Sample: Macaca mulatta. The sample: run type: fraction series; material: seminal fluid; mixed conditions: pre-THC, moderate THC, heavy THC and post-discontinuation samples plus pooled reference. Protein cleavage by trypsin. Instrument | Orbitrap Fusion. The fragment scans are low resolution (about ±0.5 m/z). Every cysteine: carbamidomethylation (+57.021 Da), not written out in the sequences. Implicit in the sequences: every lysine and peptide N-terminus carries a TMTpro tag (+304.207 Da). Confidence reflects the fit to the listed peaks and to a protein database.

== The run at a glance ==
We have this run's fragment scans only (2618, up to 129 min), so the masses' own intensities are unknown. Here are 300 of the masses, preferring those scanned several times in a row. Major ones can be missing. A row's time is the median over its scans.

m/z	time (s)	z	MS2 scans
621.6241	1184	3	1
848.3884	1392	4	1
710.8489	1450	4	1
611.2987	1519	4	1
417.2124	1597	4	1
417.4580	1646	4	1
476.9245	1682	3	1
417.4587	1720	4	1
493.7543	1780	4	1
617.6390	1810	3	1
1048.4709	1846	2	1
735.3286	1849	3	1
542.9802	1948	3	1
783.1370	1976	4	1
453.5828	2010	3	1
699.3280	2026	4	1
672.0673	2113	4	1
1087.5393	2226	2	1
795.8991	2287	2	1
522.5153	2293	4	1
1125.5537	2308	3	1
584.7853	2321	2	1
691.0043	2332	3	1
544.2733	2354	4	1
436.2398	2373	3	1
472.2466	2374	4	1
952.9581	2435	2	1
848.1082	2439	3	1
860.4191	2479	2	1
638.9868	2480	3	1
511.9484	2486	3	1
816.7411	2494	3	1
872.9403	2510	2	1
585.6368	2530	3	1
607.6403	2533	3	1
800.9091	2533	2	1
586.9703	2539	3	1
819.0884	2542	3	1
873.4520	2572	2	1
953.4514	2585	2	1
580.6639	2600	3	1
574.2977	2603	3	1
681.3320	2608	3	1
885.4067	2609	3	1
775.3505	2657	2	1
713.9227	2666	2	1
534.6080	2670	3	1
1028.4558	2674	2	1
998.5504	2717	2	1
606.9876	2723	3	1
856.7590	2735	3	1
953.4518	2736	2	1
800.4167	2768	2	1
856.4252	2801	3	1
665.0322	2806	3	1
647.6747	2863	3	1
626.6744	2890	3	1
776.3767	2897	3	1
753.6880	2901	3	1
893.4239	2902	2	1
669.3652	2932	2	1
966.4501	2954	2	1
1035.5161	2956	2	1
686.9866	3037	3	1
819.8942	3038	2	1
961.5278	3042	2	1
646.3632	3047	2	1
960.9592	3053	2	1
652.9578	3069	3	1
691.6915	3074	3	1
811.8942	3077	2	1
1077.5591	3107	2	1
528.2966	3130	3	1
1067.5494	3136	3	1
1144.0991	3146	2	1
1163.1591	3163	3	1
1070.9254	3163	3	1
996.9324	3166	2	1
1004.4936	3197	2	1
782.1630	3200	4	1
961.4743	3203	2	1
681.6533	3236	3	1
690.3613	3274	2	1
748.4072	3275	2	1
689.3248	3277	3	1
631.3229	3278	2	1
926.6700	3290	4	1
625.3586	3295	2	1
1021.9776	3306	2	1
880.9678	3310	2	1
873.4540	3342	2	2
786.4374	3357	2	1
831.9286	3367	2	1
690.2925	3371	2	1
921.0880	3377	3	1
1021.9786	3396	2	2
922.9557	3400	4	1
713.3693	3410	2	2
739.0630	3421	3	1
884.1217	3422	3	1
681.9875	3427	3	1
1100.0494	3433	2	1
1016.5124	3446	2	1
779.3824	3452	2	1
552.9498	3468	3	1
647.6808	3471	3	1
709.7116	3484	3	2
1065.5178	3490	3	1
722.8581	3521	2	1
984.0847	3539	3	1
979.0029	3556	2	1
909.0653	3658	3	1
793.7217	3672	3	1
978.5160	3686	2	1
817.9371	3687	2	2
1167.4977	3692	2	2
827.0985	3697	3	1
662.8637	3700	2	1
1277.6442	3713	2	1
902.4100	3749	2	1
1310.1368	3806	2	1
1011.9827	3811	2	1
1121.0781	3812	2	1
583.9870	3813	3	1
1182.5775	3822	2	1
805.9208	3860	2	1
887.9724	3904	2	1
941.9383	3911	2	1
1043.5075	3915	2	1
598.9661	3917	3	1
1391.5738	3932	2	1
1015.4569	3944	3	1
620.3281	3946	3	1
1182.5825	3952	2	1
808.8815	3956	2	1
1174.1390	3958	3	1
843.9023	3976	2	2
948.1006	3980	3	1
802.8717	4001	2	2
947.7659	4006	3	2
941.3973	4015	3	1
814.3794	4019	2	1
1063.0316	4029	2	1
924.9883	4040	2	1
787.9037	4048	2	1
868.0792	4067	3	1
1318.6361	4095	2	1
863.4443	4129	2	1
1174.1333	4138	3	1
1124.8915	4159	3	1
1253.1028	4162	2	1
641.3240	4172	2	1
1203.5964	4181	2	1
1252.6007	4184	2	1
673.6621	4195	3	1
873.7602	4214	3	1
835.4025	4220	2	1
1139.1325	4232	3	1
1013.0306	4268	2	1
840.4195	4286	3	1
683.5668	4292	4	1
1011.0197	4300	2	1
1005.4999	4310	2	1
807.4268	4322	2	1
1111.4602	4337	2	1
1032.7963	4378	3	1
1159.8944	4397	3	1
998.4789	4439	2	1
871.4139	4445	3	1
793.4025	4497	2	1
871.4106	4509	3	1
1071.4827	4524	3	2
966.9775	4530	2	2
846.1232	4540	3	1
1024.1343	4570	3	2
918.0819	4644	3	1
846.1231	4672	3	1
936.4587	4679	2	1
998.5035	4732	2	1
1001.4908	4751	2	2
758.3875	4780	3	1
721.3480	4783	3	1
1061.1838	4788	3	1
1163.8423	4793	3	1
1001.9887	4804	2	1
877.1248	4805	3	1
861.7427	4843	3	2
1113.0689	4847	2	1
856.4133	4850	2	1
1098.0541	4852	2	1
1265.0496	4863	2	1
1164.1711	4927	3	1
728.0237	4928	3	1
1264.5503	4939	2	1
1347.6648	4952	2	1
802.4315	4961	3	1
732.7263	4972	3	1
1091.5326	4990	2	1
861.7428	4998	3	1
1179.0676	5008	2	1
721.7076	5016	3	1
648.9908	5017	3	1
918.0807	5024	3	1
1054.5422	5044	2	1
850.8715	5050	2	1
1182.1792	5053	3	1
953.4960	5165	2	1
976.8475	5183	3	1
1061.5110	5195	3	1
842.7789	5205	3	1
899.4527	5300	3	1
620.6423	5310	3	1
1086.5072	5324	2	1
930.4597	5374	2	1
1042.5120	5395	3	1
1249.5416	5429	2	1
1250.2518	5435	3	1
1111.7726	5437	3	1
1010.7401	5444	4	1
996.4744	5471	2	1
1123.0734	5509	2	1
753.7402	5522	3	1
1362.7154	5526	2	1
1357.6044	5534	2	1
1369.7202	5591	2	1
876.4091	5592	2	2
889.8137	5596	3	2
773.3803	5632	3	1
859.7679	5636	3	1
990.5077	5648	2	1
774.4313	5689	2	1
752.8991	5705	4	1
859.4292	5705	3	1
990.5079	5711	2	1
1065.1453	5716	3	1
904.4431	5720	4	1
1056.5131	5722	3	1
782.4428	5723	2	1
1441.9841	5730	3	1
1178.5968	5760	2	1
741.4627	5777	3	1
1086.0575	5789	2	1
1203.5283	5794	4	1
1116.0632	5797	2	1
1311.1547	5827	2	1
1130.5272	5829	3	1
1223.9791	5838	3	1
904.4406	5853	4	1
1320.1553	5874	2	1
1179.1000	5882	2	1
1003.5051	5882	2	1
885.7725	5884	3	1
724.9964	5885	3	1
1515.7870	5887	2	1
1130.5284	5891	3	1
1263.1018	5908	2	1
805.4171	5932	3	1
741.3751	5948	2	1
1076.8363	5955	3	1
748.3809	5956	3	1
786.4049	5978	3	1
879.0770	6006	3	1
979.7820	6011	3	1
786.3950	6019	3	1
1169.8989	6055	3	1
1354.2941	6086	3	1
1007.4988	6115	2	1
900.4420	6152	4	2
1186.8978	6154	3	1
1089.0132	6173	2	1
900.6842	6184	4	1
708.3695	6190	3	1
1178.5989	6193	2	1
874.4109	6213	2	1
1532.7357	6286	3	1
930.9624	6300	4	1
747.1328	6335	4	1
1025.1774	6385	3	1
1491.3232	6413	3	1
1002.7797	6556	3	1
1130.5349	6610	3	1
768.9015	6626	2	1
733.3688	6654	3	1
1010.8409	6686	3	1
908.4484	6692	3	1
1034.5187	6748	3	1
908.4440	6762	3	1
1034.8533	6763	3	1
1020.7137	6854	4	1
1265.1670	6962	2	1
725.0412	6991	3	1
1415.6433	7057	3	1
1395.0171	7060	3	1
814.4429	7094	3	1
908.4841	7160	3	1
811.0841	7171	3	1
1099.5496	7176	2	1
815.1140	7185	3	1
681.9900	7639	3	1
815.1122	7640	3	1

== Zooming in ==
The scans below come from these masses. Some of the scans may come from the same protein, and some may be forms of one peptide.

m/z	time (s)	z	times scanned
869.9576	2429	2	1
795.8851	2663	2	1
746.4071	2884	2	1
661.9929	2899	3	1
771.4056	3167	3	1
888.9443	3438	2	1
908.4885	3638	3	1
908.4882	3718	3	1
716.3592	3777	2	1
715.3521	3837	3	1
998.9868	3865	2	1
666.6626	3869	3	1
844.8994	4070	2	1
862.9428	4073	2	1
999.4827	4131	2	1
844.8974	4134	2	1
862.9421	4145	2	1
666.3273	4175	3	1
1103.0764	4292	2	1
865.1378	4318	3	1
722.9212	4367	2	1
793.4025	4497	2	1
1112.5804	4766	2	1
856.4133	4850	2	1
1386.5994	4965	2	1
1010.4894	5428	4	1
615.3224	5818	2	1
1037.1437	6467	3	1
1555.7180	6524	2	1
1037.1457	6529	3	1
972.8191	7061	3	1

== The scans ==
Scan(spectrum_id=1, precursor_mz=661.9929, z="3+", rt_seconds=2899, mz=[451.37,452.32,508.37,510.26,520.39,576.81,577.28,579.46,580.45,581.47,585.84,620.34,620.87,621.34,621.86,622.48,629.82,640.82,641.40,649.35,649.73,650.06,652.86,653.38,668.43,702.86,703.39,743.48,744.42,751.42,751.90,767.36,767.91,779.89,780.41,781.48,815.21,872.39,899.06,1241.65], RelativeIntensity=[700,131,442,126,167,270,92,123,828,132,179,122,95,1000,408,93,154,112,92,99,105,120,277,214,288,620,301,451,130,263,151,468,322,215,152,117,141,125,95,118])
Interpreted peaks: 451.37 -> y1 +K; 580.45 -> y2 +E; 743.48 -> y3 +Y; 585.84 -> b8 2+; 1241.65 -> b9 +A; 702.86 -> b10 2+ +Y; 767.36 -> b11 2+ +E; 576.81 -> b8-H2O 2+; 621.34 -> b3 or b9 2+; 452.32 -> y1 isotope; 581.47 -> y2 isotope; 744.42 -> y3 isotope
First choice: GVCEEM[Oxidation]SGAYEK
Reliability: 0.90
Other candidates: -
Protein: Protein AMBP (AMBP, A0A5F8A822)

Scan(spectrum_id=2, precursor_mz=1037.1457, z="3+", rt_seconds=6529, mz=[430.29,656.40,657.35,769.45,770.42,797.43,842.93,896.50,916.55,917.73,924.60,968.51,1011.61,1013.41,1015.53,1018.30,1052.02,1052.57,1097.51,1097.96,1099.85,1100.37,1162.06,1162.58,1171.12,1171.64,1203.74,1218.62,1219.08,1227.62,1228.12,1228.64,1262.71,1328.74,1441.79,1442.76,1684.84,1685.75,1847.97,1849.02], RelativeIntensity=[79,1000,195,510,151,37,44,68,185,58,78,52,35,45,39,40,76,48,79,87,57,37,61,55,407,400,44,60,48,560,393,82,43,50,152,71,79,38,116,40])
Interpreted peaks: 430.29 -> y4; 656.40 -> y6 +PE; 769.45 -> y7 +L; 916.55 -> y8 +F; 1015.53 -> y9 +V; 1262.71 -> y11 +SC; 797.43 -> b4; 896.50 -> b5 +V; 1011.61 -> b6 +D; 1328.74 -> b9 +SDD; 1441.79 -> b10 +L; 1684.84 -> b13 +GGE; 842.93 -> b13 2+; 1847.97 -> b14 +Y; 924.60 -> b14 2+; 1097.96 -> b17 2+ +SCV; 1171.12 -> b18 2+ +F; 1227.62 -> b19 2+ +L; 1162.06 -> b18-H2O 2+; 1218.62 -> b19-H2O 2+; 657.35 -> y6 isotope; 770.42 -> y7 isotope; 917.73 -> y8 isotope; 1442.76 -> b10 isotope; 1685.75 -> b13 isotope; 1849.02 -> b14 isotope
First choice: TDFEVDSDDLGGEYSCVFLPEPTGR
Reliability: 0.99
Other candidates: -
Protein: Basigin (BSG, A0A5F8AUS2)

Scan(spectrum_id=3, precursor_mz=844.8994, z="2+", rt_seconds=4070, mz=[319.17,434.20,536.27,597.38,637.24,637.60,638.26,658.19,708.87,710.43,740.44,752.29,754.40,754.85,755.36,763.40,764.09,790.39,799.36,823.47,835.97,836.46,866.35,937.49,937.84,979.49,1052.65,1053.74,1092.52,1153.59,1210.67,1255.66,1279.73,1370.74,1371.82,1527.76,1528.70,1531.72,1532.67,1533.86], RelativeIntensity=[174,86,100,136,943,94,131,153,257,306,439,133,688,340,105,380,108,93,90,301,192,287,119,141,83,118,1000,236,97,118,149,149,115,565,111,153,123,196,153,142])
Interpreted peaks: 319.17 -> y2 +HY; 536.27 -> y4 +GC; 637.24 -> y5 +T; 752.29 -> y6 +D; 866.35 -> y7 +N; 979.49 -> y8 +L; 1092.52 -> y9 +I; 1255.66 -> y10 +Y; 434.20 -> b1 +E; 597.38 -> b2 +Y; 710.43 -> b3 +I; 823.47 -> b4 +L; 937.49 -> b5 +N; 1052.65 -> b6 +D; 1153.59 -> b7 +T; 1210.67 -> b8 +G; 1370.74 -> b9 +C; 754.40 -> b10 2+ +H; 835.97 -> precursor-H2O 2+; 1053.74 -> b6 isotope; 1371.82 -> b9 isotope
First choice: EYILNDTGCHY
Reliability: 0.99
Other candidates: -
Protein: Protein-glutamine gamma-glutamyltransferase 4 (TGM4, A0A5F8AHV0)

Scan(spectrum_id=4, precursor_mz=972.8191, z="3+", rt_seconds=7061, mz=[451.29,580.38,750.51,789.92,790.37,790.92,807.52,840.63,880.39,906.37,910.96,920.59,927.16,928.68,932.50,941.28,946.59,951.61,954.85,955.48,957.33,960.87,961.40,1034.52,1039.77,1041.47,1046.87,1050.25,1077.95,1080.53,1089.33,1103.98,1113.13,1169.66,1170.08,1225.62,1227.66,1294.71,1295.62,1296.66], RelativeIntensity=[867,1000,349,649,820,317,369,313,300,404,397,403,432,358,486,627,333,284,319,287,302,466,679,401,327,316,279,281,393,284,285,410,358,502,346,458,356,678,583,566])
Interpreted peaks: 451.29 -> y1 +K; 580.38 -> y2 +E; 750.51 -> y4 +GL; 807.52 -> y5 +G; 1225.62 -> y8 +EEC; 880.39 -> b5; 951.61 -> b6 +A; 1080.53 -> b7 +E; 1294.71 -> b9 +TI; 790.37 -> b12 2+ +GNL; 910.96 -> b14 2+ +IE; 1046.87 -> b16-H2O 2+ or b16-NH3 2+; 1295.62 -> b9 isotope
First choice: MAEDEAETIGNLIEECGGLEK
Reliability: 0.90
Other candidates: -
Protein: Importin subunit alpha (KPNA4, A0A1D5RGP8)

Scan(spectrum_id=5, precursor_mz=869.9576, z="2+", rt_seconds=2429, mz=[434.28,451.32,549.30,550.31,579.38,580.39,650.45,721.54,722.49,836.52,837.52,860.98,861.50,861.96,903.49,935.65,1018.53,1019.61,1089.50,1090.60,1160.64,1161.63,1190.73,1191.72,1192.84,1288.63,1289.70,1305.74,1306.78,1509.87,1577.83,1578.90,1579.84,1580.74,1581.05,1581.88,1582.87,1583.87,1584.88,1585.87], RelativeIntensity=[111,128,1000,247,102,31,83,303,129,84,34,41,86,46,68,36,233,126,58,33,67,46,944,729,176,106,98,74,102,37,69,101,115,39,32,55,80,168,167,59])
Interpreted peaks: 451.32 -> y1 +K; 579.38 -> y2 +Q; 650.45 -> y3 +A; 721.54 -> y4 +A; 836.52 -> y5 +D; 1190.73 -> y8 +PQE; 1305.74 -> y9 +D; 434.28 -> b1 +E; 549.30 -> b2 +D; 903.49 -> b5 +PQE; 1018.53 -> b6 +D; 1089.50 -> b7 +A; 1160.64 -> b8 +A; 1288.63 -> b9 +Q; 860.98 -> precursor-H2O 2+; 550.31 -> b2 isotope; 580.39 -> y2 isotope; 722.49 -> y4 isotope; 837.52 -> y5 isotope; 1019.61 -> b6 isotope; 1090.60 -> b7 isotope; 1161.63 -> b8 isotope; 1191.72 -> y8 isotope; 1289.70 -> b9 isotope
First choice: EDPQEDAAQK
Reliability: 0.99
Other candidates: -
Protein: Alpha-1-antitrypsin (LOC701220, A0A5F8ANV5)

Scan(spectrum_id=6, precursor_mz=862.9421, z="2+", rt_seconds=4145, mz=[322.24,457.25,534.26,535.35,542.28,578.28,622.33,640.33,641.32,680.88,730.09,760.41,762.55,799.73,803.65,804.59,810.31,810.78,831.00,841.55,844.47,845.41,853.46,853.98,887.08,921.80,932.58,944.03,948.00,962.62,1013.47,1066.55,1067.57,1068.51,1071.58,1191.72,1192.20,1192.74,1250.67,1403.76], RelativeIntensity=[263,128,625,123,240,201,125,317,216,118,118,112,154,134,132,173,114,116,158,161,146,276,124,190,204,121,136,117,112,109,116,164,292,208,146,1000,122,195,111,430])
Interpreted peaks: 322.24 -> y2 +FR; 534.26 -> y4 +PD; 578.28 -> b3 +SAD; 804.59 -> b5 +LI; 932.58 -> b6 +Q; 1191.72 -> b9 +SGD; 1403.76 -> b11 +PD; 853.98 -> precursor-H2O 2+; 535.35 -> y4 isotope
First choice: SADLIQSGDPDFR
Reliability: 0.90
Other candidates: -
Protein: Desmocollin 3 (DSC3, F7DB50)

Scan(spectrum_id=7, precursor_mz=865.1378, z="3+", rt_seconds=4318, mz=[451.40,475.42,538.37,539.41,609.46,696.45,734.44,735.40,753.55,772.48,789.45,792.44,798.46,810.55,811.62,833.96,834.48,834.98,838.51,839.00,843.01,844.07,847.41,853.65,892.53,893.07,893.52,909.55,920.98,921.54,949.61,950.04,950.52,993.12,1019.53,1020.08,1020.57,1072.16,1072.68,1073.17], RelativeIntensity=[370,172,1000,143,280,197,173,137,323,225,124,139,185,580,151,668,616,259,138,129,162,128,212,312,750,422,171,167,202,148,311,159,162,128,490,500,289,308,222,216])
Interpreted peaks: 451.40 -> y1 +K; 538.37 -> y2 +S; 609.46 -> y3 +A; 696.45 -> y4 +S; 753.55 -> y5 +G; 810.55 -> y6 +G; 909.55 -> y7 +V; 734.44 -> y13 2+; 475.42 -> b2 +VA; 772.48 -> b5 +PAE; 843.01 -> b14 2+; 892.53 -> b15 2+ +V; 920.98 -> b16 2+ +G; 949.61 -> b17 2+ +G; 993.12 -> b18 2+ +S; 1072.16 -> b20 2+ +AS; 833.96 -> b14-H2O 2+; 1019.53 -> b19-H2O 2+; 539.41 -> y2 isotope; 811.62 -> y6 isotope
First choice: VAPAEPQEALDSTAVGGSASK
Reliability: 0.99
Other candidates: -
Protein: Triokinase/FMN cyclase (TKFC, A0A1D5QHT8)

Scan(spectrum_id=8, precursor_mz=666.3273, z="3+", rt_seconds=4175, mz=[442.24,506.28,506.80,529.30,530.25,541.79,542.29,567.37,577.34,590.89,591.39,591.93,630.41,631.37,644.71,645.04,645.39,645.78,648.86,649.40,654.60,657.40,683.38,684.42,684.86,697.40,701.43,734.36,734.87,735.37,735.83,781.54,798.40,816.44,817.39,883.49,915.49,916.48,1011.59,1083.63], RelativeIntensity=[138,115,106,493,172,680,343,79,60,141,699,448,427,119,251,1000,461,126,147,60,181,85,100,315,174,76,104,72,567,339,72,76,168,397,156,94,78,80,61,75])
Interpreted peaks: 529.30 -> y4; 630.41 -> y5 +T; 701.43 -> y6 +A; 816.44 -> y7 +D; 915.49 -> y8 +V; 697.40 -> b4; 883.49 -> b5 +W; 442.24 -> b5 2+; 1011.59 -> b6 +Q; 506.28 -> b6 2+; 541.79 -> b7 2+ +A; 591.39 -> b8 2+ +V; 648.86 -> b9 2+ +D; 684.42 -> b10 2+ +A; 734.87 -> b11 2+ +T; 683.38 -> y6-H2O; 798.40 -> y7-H2O; 530.25 -> y4 isotope; 631.37 -> y5 isotope; 817.39 -> y7 isotope
First choice: GYDGWQAVDATPQER
Reliability: 0.99
Other candidates: -
Protein: Protein-glutamine gamma-glutamyltransferase 4 (TGM4, A0A5F8AHV0)

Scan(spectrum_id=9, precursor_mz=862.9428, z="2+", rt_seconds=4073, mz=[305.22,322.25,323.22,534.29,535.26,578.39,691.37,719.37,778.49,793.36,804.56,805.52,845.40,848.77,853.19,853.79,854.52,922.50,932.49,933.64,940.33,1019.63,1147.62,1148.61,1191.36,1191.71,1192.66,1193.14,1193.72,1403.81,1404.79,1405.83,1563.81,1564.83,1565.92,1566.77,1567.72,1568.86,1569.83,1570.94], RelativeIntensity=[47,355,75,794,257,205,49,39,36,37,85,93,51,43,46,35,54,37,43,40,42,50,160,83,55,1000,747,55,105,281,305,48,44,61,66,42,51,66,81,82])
The same precursor as scan 6. The peaks in common include scan 6's b3, b5, b6, b9, b11, y2 and y4.
Interpreted peaks: 322.25 -> y2 +FR; 534.29 -> y4 +PD; 793.36 -> y7 +SGD; 1147.62 -> y10 +LIQ; 578.39 -> b3 +SAD; 691.37 -> b4 +L; 804.56 -> b5 +I; 932.49 -> b6 +Q; 1019.63 -> b7 +S; 1191.71 -> b9 +GD; 1403.81 -> b11 +PD; 305.22 -> y2-NH3; 535.26 -> y4 isotope; 1148.61 -> y10 isotope; 1192.66 -> b9 isotope; 1404.79 -> b11 isotope
First choice: SADLIQSGDPDFR
Reliability: 0.99
Other candidates: -
Protein: Desmocollin 3 (DSC3, F7DB50)

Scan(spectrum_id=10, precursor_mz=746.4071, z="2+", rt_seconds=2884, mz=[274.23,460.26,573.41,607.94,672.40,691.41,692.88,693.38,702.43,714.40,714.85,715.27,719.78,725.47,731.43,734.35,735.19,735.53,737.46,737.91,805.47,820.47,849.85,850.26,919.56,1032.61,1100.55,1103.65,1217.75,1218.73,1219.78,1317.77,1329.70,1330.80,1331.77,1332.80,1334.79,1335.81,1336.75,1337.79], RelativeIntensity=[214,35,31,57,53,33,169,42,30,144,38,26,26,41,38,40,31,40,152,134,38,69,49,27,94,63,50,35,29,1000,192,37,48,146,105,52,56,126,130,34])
Interpreted peaks: 274.23 -> y2 +VR; 460.26 -> y4 +AD; 573.41 -> y5 +L; 672.40 -> y6 +V; 1100.55 -> y10; 691.41 -> b4; 820.47 -> b5 +E; 919.56 -> b6 +V; 1032.61 -> b7 +L; 1103.65 -> b8 +A; 1218.73 -> b9 +D; 1317.77 -> b10 +V; 737.46 -> precursor-H2O 2+; 1219.78 -> b9 isotope
First choice: SGNQEVLADVR
Reliability: 0.99
Other candidates: -
Protein: Glutamine-dependent NAD(+) synthetase (EGK_05885, G7NBN2)

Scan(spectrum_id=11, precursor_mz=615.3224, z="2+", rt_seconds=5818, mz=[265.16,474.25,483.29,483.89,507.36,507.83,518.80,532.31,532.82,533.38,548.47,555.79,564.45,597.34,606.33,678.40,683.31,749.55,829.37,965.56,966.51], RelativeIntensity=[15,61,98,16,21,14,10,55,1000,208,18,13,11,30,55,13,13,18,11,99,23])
Interpreted peaks: 265.16 -> y2 +VF; 678.40 -> b3 +EIM; 965.56 -> b6 +ASE; 606.33 -> precursor-H2O 2+; 966.51 -> b6 isotope
First choice: EIMASEVF
Reliability: 0.90
Other candidates: -
Protein: Protein-glutamine gamma-glutamyltransferase 4 (TGM4, A0A5F8AHV0)

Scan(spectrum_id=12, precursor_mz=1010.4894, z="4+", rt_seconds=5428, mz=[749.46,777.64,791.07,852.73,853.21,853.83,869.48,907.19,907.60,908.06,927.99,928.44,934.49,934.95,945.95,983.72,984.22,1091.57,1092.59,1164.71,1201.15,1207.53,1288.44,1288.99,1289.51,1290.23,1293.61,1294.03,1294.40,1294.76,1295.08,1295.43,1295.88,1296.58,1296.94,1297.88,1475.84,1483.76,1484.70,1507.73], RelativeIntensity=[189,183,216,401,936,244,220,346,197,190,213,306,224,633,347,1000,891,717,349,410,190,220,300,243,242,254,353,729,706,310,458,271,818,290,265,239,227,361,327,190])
Interpreted peaks: 1091.57 -> y10; 853.21 -> y19 3+; 934.49 -> y21 3+ +ED; 749.46 -> b4; 1483.76 -> b10; 777.64 -> b14 3+; 869.48 -> b16 3+ +YI; 907.19 -> b17 3+ +L; 983.72 -> b19 3+ +ND; 1288.99 -> b28 3+; 1092.59 -> y10 isotope; 1484.70 -> b10 isotope
First choice: EDTVFMPDEDERKEYILNDTGCHYVGAAR
Reliability: 0.90
Other candidates: -
Protein: Protein-glutamine gamma-glutamyltransferase 4 (TGM4, A0A5F8AHV0)

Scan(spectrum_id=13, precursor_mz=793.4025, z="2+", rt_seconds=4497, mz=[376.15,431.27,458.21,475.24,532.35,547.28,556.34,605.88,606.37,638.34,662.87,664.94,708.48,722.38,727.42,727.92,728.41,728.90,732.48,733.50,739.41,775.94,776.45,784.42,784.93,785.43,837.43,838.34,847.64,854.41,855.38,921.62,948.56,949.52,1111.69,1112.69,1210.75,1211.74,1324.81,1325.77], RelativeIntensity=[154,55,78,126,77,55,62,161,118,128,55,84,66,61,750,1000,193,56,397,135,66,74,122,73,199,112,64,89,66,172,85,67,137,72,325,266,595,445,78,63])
Interpreted peaks: 376.15 -> y3 +NEN; 475.24 -> y4 +V; 638.34 -> y5 +Y; 739.41 -> y6 +T; 854.41 -> y7 +D; 532.35 -> b2 +NL; 732.48 -> b4 +TV; 847.64 -> b5 +D; 948.56 -> b6 +T; 1111.69 -> b7 +Y; 1210.75 -> b8 +V; 1324.81 -> b9 +N; 458.21 -> y4-NH3; 722.38 -> y6-NH3; 837.43 -> y7-NH3; 784.42 -> precursor-H2O 2+; 733.50 -> b4 isotope; 855.38 -> y7 isotope; 949.52 -> b6 isotope; 1112.69 -> b7 isotope; 1211.74 -> b8 isotope; 1325.77 -> b9 isotope
First choice: NLTVDTYVNEN
Reliability: 0.99
Other candidates: -
Protein: Protein-glutamine gamma-glutamyltransferase 4 (TGM4, A0A5F8AHV0)

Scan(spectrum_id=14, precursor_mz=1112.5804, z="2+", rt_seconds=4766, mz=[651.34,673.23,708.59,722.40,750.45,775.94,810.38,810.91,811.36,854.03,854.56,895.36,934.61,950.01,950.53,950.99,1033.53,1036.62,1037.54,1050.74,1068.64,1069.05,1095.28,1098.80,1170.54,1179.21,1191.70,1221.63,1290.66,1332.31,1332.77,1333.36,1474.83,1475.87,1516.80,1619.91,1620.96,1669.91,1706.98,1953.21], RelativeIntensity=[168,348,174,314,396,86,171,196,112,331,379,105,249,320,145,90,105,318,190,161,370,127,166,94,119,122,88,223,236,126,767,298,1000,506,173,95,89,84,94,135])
Interpreted peaks: 708.59 -> y6; 934.61 -> y8 +PE; 1191.70 -> y10 +QE; 1474.83 -> y13 +PGE; 651.34 -> b3 +GEC; 750.45 -> b4 +V; 1033.53 -> b7 +PGE; 1290.66 -> b9 +QE; 1516.80 -> b11 +PE; 722.40 -> a4; 1475.87 -> y13 isotope
First choice: GECVPGEQEPEPILIPR
Reliability: 0.90
Other candidates: -
Protein: Protein AMBP (AMBP, A0A5F8A822)

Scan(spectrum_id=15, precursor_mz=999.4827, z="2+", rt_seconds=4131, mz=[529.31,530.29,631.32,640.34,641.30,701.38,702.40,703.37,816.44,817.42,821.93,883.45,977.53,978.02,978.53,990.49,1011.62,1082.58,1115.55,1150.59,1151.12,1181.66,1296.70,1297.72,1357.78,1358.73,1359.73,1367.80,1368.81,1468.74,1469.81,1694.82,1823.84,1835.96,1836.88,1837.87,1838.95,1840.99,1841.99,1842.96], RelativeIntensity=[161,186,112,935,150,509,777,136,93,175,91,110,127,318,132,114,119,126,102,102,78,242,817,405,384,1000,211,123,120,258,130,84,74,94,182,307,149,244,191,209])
Interpreted peaks: 530.29 -> y4; 631.32 -> y5 +T; 702.40 -> y6 +A; 817.42 -> y7 +D; 1115.55 -> y10 +QAV; 1358.73 -> y12 +GW; 640.34 -> b3 +GYD; 883.45 -> b5 +GW; 1011.62 -> b6 +Q; 1082.58 -> b7 +A; 1181.66 -> b8 +V; 1296.70 -> b9 +D; 1367.80 -> b10 +A; 1468.74 -> b11 +T; 1694.82 -> b13 +PQ[Deamidated]; 1823.84 -> b14 +E; 990.49 -> precursor-H2O 2+; 641.30 -> b3 isotope; 703.37 -> y6 isotope; 1297.72 -> b9 isotope; 1359.73 -> y12 isotope; 1368.81 -> b10 isotope; 1469.81 -> b11 isotope
First choice: GYDGWQAVDATPQ[Deamidated]ER
Reliability: 0.95
Other candidates: -
Protein: Protein-glutamine gamma-glutamyltransferase 4 (TGM4, A0A5F8AHV0)

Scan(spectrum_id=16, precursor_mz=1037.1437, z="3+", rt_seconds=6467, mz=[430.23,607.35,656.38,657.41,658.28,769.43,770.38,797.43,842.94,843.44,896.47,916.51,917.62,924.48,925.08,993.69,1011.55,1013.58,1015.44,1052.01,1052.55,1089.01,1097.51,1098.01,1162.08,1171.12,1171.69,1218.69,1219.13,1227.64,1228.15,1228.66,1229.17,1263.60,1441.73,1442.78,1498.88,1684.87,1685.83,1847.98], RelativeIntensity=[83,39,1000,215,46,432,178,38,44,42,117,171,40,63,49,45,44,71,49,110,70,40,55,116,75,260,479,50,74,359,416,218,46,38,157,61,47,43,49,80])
Same precursor as scan 2. Recurring here: scan 2's b17 2+, b18 2+, b19 2+, y4, y6, y7, y8 and y9.
Interpreted peaks: 430.23 -> y4; 656.38 -> y6 +PE; 769.43 -> y7 +L; 916.51 -> y8 +F; 1015.44 -> y9 +V; 797.43 -> b4; 896.47 -> b5 +V; 1011.55 -> b6 +D; 607.35 -> b8 2+ +SD; 1441.73 -> b10 +DL; 1498.88 -> b11 +G; 1684.87 -> b13 +GE; 842.94 -> b13 2+; 1847.98 -> b14 +Y; 924.48 -> b14 2+; 1097.51 -> b17 2+ +SCV; 1171.12 -> b18 2+ +F; 1227.64 -> b19 2+ +L; 1162.08 -> b18-H2O 2+; 1218.69 -> b19-H2O 2+; 657.41 -> y6 isotope; 770.38 -> y7 isotope; 917.62 -> y8 isotope; 1442.78 -> b10 isotope; 1685.83 -> b13 isotope
First choice: TDFEVDSDDLGGEYSCVFLPEPTGR
Reliability: 0.99
Other candidates: -
Protein: Basigin (BSG, A0A5F8AUS2)

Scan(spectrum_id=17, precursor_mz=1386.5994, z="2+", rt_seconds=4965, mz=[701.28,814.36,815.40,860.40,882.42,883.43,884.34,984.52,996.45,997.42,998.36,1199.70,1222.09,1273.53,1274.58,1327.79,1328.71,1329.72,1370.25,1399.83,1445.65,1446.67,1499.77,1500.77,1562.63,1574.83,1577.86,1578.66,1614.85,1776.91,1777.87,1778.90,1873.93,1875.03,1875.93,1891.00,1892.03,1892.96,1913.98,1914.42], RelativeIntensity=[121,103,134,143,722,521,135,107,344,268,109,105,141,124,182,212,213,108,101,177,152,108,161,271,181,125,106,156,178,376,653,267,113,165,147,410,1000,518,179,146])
Interpreted peaks: 882.42 -> y8; 996.45 -> y9 +N; 1273.53 -> y11 +NY; 1445.65 -> y13 +AT; 984.52 -> b5; 1199.70 -> b7 +NT; 1327.79 -> b8 +Q; 1499.77 -> b10 +AT; 1776.91 -> b12 +NY; 1891.00 -> b13 +N; 1873.93 -> b13-NH3; 883.43 -> y8 isotope; 997.42 -> y9 isotope; 1328.71 -> b8 isotope; 1446.67 -> y13 isotope
First choice: WESNYNTQATNYNPGDQSTDY
Reliability: 0.90
Other candidates: -
Protein: Lysozyme C (LYZ, P30201)

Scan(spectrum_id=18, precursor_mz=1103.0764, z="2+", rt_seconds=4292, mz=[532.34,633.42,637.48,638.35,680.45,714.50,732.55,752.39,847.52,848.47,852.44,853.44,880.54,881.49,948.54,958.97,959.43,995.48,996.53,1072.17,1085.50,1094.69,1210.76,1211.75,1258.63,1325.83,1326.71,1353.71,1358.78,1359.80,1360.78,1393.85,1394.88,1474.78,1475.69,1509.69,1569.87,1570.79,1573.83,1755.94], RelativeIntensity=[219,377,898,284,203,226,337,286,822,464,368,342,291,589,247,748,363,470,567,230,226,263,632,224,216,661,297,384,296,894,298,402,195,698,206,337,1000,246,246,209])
Against scan 13, this peptide measures about 619.35 Da heavier. The peaks in common include scan 13's b2, b4, b5, b6 and b8. Moved by the same mass: that scan's y3 to 995.48 (y6 here), y6 to 1358.78 (y9 here).
Interpreted peaks: 637.48 -> y3 +GEK; 752.39 -> y4 +N[Deamidated]; 881.49 -> y5 +E; 995.48 -> y6 +N; 1358.78 -> y9 +TYV; 532.34 -> b2 +NL; 633.42 -> b3 +T; 732.55 -> b4 +V; 847.52 -> b5 +D; 948.54 -> b6 +T; 1210.76 -> b8 +YV; 714.50 -> b4-H2O; 638.35 -> y3 isotope; 848.47 -> b5 isotope; 1211.75 -> b8 isotope
First choice: NLTVDTYVNEN[Deamidated]GEK
Reliability: 0.90
Other candidates: NLTVDTYVN[Deamidated]ENGEK 0.05
Protein: Protein-glutamine gamma-glutamyltransferase 4 (TGM4, A0A5F8AHV0)

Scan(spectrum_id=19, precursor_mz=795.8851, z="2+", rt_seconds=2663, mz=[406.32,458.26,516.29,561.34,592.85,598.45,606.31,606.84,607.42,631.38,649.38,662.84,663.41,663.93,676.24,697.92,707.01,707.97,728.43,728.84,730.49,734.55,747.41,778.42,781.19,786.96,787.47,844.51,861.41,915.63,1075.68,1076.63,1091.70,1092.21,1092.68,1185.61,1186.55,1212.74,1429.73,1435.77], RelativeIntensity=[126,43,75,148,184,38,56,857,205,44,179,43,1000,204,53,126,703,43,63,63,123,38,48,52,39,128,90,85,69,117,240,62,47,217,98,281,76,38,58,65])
Interpreted peaks: 516.29 -> y4; 676.24 -> y5 +C; 747.41 -> y6 +A; 861.41 -> y7 +N; 1185.61 -> y11; 406.32 -> b1 +T; 631.38 -> b4 +PGA; 730.49 -> b5 +V; 844.51 -> b6 +N; 915.63 -> b7 +A; 1075.68 -> b8 +C; 1212.74 -> b9 +H; 606.84 -> b9 2+; 663.41 -> b10 2+ +I; 707.01 -> b11 2+ +S; 697.92 -> b11-H2O 2+; 786.96 -> precursor-H2O 2+; 1076.63 -> b8 isotope; 1186.55 -> y11 isotope
First choice: TPGAVNACHISC
Reliability: 0.99
Other candidates: -
Protein: Lysozyme C (LYZ, P30201)

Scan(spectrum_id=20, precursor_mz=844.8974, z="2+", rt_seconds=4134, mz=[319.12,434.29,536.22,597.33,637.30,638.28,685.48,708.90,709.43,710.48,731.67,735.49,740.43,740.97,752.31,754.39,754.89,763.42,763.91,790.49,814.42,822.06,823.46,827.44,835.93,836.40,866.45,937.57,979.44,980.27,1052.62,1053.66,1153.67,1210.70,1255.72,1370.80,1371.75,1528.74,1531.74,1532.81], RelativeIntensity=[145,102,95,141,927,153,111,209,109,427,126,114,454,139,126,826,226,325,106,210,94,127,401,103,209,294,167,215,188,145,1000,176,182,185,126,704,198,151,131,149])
The same precursor as scan 3. Recurring here: that scan's b10 2+, y2, y4, y5, y6, y7, y8 and y10.
Interpreted peaks: 319.12 -> y2 +HY; 536.22 -> y4 +GC; 637.30 -> y5 +T; 752.31 -> y6 +D; 866.45 -> y7 +N; 979.44 -> y8 +L; 1255.72 -> y10 +YI; 434.29 -> b1 +E; 597.33 -> b2 +Y; 710.48 -> b3 +I; 823.46 -> b4 +L; 937.57 -> b5 +N; 1052.62 -> b6 +D; 1153.67 -> b7 +T; 1210.70 -> b8 +G; 1370.80 -> b9 +C; 754.39 -> b10 2+ +H; 835.93 -> precursor-H2O 2+; 638.28 -> y5 isotope; 980.27 -> y8 isotope; 1053.66 -> b6 isotope; 1371.75 -> b9 isotope
First choice: EYILNDTGCHY
Reliability: 0.99
Other candidates: -
Protein: Protein-glutamine gamma-glutamyltransferase 4 (TGM4, A0A5F8AHV0)

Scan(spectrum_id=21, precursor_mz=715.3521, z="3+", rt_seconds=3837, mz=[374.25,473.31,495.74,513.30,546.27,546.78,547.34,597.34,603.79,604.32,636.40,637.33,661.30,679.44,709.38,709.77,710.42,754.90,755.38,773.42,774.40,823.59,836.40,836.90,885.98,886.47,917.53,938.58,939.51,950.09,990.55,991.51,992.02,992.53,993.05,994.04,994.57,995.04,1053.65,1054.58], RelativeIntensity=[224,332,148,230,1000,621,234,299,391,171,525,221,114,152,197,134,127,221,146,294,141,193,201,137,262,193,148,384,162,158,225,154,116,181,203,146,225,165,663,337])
Interpreted peaks: 374.25 -> y4; 473.31 -> y5 +V; 636.40 -> y6 +Y; 773.42 -> y7 +H; 990.55 -> y9 +GC; 495.74 -> y9 2+; 546.27 -> y10 2+ +T; 603.79 -> y11 2+ +D; 661.30 -> y12 2+ +N[Deamidated]; 597.34 -> b2 +EY; 823.59 -> b4 +IL; 938.58 -> b5 +N[Deamidated]; 1053.65 -> b6 +D; 754.90 -> b10 2+; 836.40 -> b11 2+ +Y; 885.98 -> b12 2+ +V; 950.09 -> b14 2+ +GA; 637.33 -> y6 isotope; 939.51 -> b5 isotope; 991.51 -> y9 isotope; 1054.58 -> b6 isotope
First choice: EYILN[Deamidated]DTGCHYVGAAR
Reliability: 0.99
Other candidates: -
Protein: Protein-glutamine gamma-glutamyltransferase 4 (TGM4, A0A5F8AHV0)

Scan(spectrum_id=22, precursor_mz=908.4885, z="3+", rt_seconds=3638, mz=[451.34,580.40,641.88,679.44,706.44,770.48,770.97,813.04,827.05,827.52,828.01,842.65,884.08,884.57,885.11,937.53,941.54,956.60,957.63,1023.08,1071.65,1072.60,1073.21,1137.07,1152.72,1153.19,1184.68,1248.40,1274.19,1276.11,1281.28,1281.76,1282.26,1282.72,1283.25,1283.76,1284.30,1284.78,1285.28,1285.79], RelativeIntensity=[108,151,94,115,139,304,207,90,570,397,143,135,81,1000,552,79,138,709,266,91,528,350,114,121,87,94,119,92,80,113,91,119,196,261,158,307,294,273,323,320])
Interpreted peaks: 451.34 -> y1 +K; 580.40 -> y2 +E; 679.44 -> y3 +V; 842.65 -> y4 +Y; 956.60 -> y5 +N; 1071.65 -> y6 +N[Deamidated]; 1184.68 -> y7 +I; 937.53 -> y10 2+ +KEQ; 1152.72 -> y14 2+; 1282.72 -> b6; 641.88 -> b6 2+; 706.44 -> b7 2+ +E; 770.48 -> b8 2+ +Q; 827.05 -> b9 2+ +I; 884.57 -> b10 2+ +N[Deamidated]; 941.54 -> b11 2+ +N; 1023.08 -> b12 2+ +Y; 1137.07 -> b14 2+ +VE; 957.63 -> y5 isotope
First choice: DTEEAKEQIN[Deamidated]NYVEK
Reliability: 0.70
Other candidates: DTEEAKEQINN[Deamidated]YVEK 0.25
Protein: Alpha-1-antitrypsin (LOC701220, A0A5F8ANV5)

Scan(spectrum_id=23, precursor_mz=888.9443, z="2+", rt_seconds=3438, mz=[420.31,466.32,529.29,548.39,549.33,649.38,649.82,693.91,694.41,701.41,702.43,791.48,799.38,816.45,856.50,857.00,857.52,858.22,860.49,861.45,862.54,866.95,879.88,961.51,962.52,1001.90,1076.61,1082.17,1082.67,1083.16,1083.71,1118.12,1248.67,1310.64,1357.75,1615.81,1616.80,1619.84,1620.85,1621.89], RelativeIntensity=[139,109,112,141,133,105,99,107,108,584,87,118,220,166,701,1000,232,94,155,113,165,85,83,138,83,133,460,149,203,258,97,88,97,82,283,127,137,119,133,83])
Against scan 8, the neutral mass is about 220.09 Da lighter. Shared peaks include scan 8's y4, y6 and y7. Shifted by that mass: that scan's b6 to 791.48 (b4 here).
Interpreted peaks: 529.29 -> y4; 701.41 -> y6 +AT; 816.45 -> y7 +D; 1357.75 -> y12; 420.31 -> b1 +D; 791.48 -> b4 +GWQ; 862.54 -> b5 +A; 961.51 -> b6 +V; 1076.61 -> b7 +D; 1248.67 -> b9 +AT; 799.38 -> y7-NH3; 879.88 -> precursor-H2O 2+; 702.43 -> y6 isotope; 962.52 -> b6 isotope
First choice: DGWQAVDATPQER
Reliability: 0.99
Other candidates: -
Protein: Protein-glutamine gamma-glutamyltransferase 4 (TGM4, A0A5F8AHV0)

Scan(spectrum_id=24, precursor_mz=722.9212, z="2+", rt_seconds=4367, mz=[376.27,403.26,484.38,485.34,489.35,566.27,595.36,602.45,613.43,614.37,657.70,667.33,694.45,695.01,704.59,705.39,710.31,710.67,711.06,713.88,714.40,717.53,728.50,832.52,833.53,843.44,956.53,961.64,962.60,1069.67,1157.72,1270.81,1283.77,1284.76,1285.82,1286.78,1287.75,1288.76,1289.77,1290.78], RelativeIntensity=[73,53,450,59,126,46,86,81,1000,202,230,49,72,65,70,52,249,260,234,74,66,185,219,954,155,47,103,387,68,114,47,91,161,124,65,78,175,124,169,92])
Interpreted peaks: 484.38 -> y4; 613.43 -> y5 +E; 728.50 -> y6 +D; 843.44 -> y7 +D; 956.53 -> y8 +L; 1069.67 -> y9 +I; 376.27 -> b1 +A; 489.35 -> b2 +I; 602.45 -> b3 +L; 717.53 -> b4 +D; 832.52 -> b5 +D; 961.64 -> b6 +E; 1157.72 -> b8 +PV; 1270.81 -> b9 +I; 595.36 -> y5-H2O; 713.88 -> precursor-H2O 2+; 485.34 -> y4 isotope; 614.37 -> y5 isotope; 833.53 -> b5 isotope; 962.60 -> b6 isotope
First choice: AILDDEPVIR
Reliability: 0.99
Other candidates: -
Protein: Protein-glutamine gamma-glutamyltransferase 4 (TGM4, A0A5F8AHV0)

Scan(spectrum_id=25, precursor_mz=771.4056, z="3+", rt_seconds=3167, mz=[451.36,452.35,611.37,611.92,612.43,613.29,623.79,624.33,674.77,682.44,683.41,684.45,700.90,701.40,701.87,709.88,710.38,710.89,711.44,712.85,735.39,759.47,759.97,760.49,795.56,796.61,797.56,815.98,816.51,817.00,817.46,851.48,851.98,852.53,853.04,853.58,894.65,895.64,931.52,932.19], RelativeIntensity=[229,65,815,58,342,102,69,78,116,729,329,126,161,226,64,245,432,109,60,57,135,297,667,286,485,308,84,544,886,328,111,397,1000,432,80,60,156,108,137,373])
Interpreted peaks: 451.36 -> y1 +K; 611.37 -> y2 +C; 682.44 -> y3 +A; 795.56 -> y4 +L; 894.65 -> y5 +V; 623.79 -> b9 2+; 674.77 -> b10 2+ +T; 709.88 -> b11 2+ +A; 759.47 -> b12 2+ +V; 815.98 -> b13 2+ +L; 851.48 -> b14 2+ +A; 700.90 -> b11-H2O 2+; 931.52 -> b6 or b15 2+; 452.35 -> y1 isotope; 683.41 -> y3 isotope; 796.61 -> y4 isotope; 895.64 -> y5 isotope
First choice: SSEHVSEGETAVLACK
Reliability: 0.99
Other candidates: -
Protein: Basigin (BSG, A0A5F8AUS2)

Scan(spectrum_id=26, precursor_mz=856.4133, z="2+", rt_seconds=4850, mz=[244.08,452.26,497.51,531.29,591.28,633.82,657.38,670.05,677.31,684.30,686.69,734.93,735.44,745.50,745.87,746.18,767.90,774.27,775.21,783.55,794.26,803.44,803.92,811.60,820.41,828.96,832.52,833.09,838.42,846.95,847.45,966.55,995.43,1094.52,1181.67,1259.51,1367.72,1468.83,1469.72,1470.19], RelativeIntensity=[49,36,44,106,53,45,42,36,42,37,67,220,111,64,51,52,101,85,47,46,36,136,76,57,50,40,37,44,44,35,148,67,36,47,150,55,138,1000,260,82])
Compared with scan 15, the neutral mass is about 286.14 Da lighter. Recurring here: scan 15's b8, b10 and b11. Moved by the same mass: scan 15's y4 to 244.08 (y2 here), y7 to 531.29 (y5 here).
Interpreted peaks: 244.08 -> y2 +PQ; 531.29 -> y5 +DAT; 1181.67 -> b8; 1367.72 -> b10 +DA; 1468.83 -> b11 +T; 684.30 -> y7-NH3; 811.60 -> y8-H2O; 847.45 -> precursor-H2O 2+; 1469.72 -> b11 isotope
First choice: GYDGWQAVDATPQ
Reliability: 0.70
Other candidates: -
Protein: Protein-glutamine gamma-glutamyltransferase 4 (TGM4, A0A5F8AHV0), if the peptide is right

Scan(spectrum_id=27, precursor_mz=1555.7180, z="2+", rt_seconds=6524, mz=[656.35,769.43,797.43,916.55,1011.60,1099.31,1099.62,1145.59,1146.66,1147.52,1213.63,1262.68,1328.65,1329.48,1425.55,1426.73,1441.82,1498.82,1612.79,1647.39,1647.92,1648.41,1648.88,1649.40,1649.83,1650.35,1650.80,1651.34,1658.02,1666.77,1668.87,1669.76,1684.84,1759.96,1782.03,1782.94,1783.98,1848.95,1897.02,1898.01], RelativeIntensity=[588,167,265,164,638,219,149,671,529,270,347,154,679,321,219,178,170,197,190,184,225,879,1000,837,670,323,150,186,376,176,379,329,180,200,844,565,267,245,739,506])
Interpreted peaks: 656.35 -> y6; 916.55 -> y8 +FL; 1262.68 -> y11 +SCV; 1668.87 -> y15; 1782.03 -> y16 +L; 1897.02 -> y17 +D; 797.43 -> b4; 1011.60 -> b6 +VD; 1213.63 -> b8 +SD; 1328.65 -> b9 +D; 1441.82 -> b10 +L; 1498.82 -> b11 +G; 1684.84 -> b13 +GE; 1666.77 -> b13-H2O; 769.43 -> y7 or a4; 1329.48 -> b9 isotope; 1669.76 -> y15 isotope; 1782.94 -> y16 isotope; 1898.01 -> y17 isotope
First choice: TDFEVDSDDLGGEYSCVFLPEPTGR isolated at M+1
Reliability: 0.90
Other candidates: -
Protein: Basigin (BSG, A0A5F8AUS2)

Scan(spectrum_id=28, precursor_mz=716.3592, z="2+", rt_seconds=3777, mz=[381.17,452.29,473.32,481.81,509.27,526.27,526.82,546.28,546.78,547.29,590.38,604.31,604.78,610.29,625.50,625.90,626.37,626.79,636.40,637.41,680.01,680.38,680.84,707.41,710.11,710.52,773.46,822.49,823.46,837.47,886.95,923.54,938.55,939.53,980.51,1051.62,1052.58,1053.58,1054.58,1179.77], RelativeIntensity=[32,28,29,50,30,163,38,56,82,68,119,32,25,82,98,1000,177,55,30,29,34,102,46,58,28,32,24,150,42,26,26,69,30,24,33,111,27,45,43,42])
Interpreted peaks: 381.17 -> y3 +QAY; 509.27 -> y5 +GA; 610.29 -> y6 +T; 822.49 -> b5; 923.54 -> b6 +T; 1051.62 -> b8 +GA; 1179.77 -> b9 +Q; 590.38 -> b3-H2O; 707.41 -> precursor-H2O 2+; 823.46 -> b5 isotope; 1052.58 -> b8 isotope
First choice: M[Oxidation]VGDVTGAQAY
Reliability: 0.99
Other candidates: -
Protein: Interferon-induced transmembrane protein 1 (A0A1D5RHF9)

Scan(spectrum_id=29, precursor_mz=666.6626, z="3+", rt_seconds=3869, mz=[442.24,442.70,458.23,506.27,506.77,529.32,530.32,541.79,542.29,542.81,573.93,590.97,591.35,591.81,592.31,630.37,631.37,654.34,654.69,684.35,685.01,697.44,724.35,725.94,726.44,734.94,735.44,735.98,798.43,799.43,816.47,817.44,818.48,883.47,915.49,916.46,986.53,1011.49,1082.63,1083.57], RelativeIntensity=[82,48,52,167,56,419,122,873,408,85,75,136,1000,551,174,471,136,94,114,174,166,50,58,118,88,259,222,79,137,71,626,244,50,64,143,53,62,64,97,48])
Interpreted peaks: 529.32 -> y4; 630.37 -> y5 +T; 816.47 -> y7 +DA; 915.49 -> y8 +V; 458.23 -> y8 2+; 986.53 -> y9 +A; 697.44 -> b4; 883.47 -> b5 +W; 442.24 -> b5 2+; 1011.49 -> b6 +Q; 506.27 -> b6 2+; 1082.63 -> b7 +A; 541.79 -> b7 2+; 591.35 -> b8 2+ +V; 734.94 -> b11 2+ +DAT; 798.43 -> y7-H2O; 725.94 -> b11-H2O 2+; 684.35 -> b10 2+ or y6-NH3; 530.32 -> y4 isotope; 631.37 -> y5 isotope; 817.44 -> y7 isotope; 916.46 -> y8 isotope; 1083.57 -> b7 isotope
First choice: GYDGWQAVDATPQER isolated at M+1
Reliability: 0.99
Other candidates: -
Protein: Protein-glutamine gamma-glutamyltransferase 4 (TGM4, A0A5F8AHV0)

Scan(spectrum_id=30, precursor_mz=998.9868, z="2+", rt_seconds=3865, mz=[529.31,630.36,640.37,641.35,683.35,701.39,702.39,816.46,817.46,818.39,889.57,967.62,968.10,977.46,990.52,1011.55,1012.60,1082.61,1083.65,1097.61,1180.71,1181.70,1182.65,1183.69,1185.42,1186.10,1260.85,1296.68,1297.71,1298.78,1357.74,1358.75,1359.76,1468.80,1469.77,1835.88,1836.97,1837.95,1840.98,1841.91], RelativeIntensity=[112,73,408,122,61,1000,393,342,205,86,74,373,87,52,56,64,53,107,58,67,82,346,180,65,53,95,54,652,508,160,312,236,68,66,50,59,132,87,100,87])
Same neutral mass as scan 8, at another charge, but 5 min earlier. The peaks in common include scan 8's b6, y4, y5, y6 and y7.
Interpreted peaks: 529.31 -> y4; 630.36 -> y5 +T; 701.39 -> y6 +A; 816.46 -> y7 +D; 1357.74 -> y12; 640.37 -> b3 +GYD; 1011.55 -> b6 +GWQ; 1082.61 -> b7 +A; 1181.70 -> b8 +V; 1296.68 -> b9 +D; 1468.80 -> b11 +AT; 683.35 -> y6-H2O; 1097.61 -> y10-NH3; 641.35 -> b3 isotope; 702.39 -> y6 isotope; 817.46 -> y7 isotope; 1012.60 -> b6 isotope; 1083.65 -> b7 isotope; 1182.65 -> b8 isotope; 1297.71 -> b9 isotope; 1358.75 -> y12 isotope; 1469.77 -> b11 isotope
First choice: GYDGWQAVDATPQER
Reliability: 0.99
Other candidates: -
Protein: Protein-glutamine gamma-glutamyltransferase 4 (TGM4, A0A5F8AHV0)

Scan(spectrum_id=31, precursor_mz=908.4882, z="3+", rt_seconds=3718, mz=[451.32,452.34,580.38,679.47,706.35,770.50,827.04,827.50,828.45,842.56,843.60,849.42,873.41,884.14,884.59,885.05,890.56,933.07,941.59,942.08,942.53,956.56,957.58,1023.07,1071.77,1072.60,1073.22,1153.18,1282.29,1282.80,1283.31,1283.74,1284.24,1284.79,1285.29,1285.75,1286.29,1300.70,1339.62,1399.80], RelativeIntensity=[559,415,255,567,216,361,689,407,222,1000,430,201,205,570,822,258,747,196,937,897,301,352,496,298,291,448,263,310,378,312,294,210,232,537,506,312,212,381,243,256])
Interpreted peaks: 451.32 -> y1 +K; 580.38 -> y2 +E; 679.47 -> y3 +V; 842.56 -> y4 +Y; 956.56 -> y5 +N; 1071.77 -> y6 +N[Deamidated]; 1282.80 -> b6; 706.35 -> b7 2+ +E; 770.50 -> b8 2+ +Q; 827.04 -> b9 2+ +I; 884.59 -> b10 2+ +N[Deamidated]; 941.59 -> b11 2+ +N; 1023.07 -> b12 2+ +Y; 1072.60 -> b13 2+ +V; 843.60 -> y4 isotope
First choice: DTEEAKEQIN[Deamidated]NYVEK
Reliability: 0.50
Other candidates: DTEEAKEQINN[Deamidated]YVEK 0.50
Protein: Alpha-1-antitrypsin (LOC701220, A0A5F8ANV5)

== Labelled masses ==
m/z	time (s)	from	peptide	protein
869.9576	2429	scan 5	EDPQEDAAQK	Alpha-1-antitrypsin (A0A5F8ANV5)
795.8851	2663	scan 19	TPGAVNACHISC	LYZ
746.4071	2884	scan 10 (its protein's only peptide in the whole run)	SGNQEVLADVR	Glutamine-dependent NAD(+) synthetase (G7NBN2) (rests on one peptide)
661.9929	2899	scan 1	GVCEEM[Oxidation]SGAYEK	AMBP
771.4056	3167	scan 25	SSEHVSEGETAVLACK	BSG
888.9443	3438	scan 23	DGWQAVDATPQER	TGM4
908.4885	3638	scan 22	DTEEAKEQIN[Deamidated]NYVEK (site uncertain)	Alpha-1-antitrypsin (A0A5F8ANV5)
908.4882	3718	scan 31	DTEEAKEQIN[Deamidated]NYVEK (site uncertain)	Alpha-1-antitrypsin (A0A5F8ANV5)
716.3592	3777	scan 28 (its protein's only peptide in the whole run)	M[Oxidation]VGDVTGAQAY	Interferon-induced transmembrane protein 1 (A0A1D5RHF9) (rests on one peptide)
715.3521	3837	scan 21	EYILN[Deamidated]DTGCHYVGAAR	TGM4
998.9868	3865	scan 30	GYDGWQAVDATPQER	TGM4
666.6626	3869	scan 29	GYDGWQAVDATPQER isolated at M+1	TGM4
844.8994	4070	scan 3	EYILNDTGCHY	TGM4
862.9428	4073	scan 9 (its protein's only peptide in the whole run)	SADLIQSGDPDFR	DSC3 (rests on one peptide)
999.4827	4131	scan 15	GYDGWQAVDATPQ[Deamidated]ER	TGM4
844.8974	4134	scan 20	EYILNDTGCHY	TGM4
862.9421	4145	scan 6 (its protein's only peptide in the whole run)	SADLIQSGDPDFR	DSC3 (rests on one peptide)
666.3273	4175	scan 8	GYDGWQAVDATPQER	TGM4
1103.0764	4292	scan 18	NLTVDTYVNEN[Deamidated]GEK (site uncertain)	TGM4
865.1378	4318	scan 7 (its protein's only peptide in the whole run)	VAPAEPQEALDSTAVGGSASK	TKFC (rests on one peptide)
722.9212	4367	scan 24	AILDDEPVIR	TGM4
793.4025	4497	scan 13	NLTVDTYVNEN	TGM4
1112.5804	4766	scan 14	GECVPGEQEPEPILIPR	AMBP
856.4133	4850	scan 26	GYDGWQAVDATPQ (uncertain)	TGM4, if the peptide is right
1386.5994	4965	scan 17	WESNYNTQATNYNPGDQSTDY	LYZ
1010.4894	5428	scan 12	EDTVFMPDEDERKEYILNDTGCHYVGAAR	TGM4
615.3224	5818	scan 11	EIMASEVF	TGM4
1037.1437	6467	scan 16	TDFEVDSDDLGGEYSCVFLPEPTGR	BSG
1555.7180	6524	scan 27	TDFEVDSDDLGGEYSCVFLPEPTGR isolated at M+1	BSG
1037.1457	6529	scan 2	TDFEVDSDDLGGEYSCVFLPEPTGR	BSG
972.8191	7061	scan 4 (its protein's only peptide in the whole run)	MAEDEAETIGNLIEECGGLEK	KPNA4 (rests on one peptide)

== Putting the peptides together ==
- Scans 1 and 14: 2 peptides of Protein AMBP (AMBP, A0A5F8A822). These scans cover residues 89-100 and 186-202 of its 372 residues.
- Scans 2, 16, 25 and 27: 2 peptides of Basigin (BSG, A0A5F8AUS2). These scans cover residues 230-254 and 274-289 of its 588 residues.
- Scans 3, 8, 11, 12, 13, 15, 18, 20, 21, 23, 24, 29 and 30: 9 peptides of Protein-glutamine gamma-glutamyltransferase 4 (TGM4, A0A5F8AHV0). These scans cover residues 144-172, 301-314, 342-356, 553-562 and 574-581 of its 684 residues. Scan 26 may belong here too.
- Scans 5, 22 and 31: 2 peptides of Alpha-1-antitrypsin (LOC701220, A0A5F8ANV5). These scans cover residues 25-34 and 174-188 of its 419 residues.
- Scans 17 and 19: 2 peptides of Lysozyme C (LYZ, P30201). These scans cover residues 52-72 and 88-99 of its 148 residues.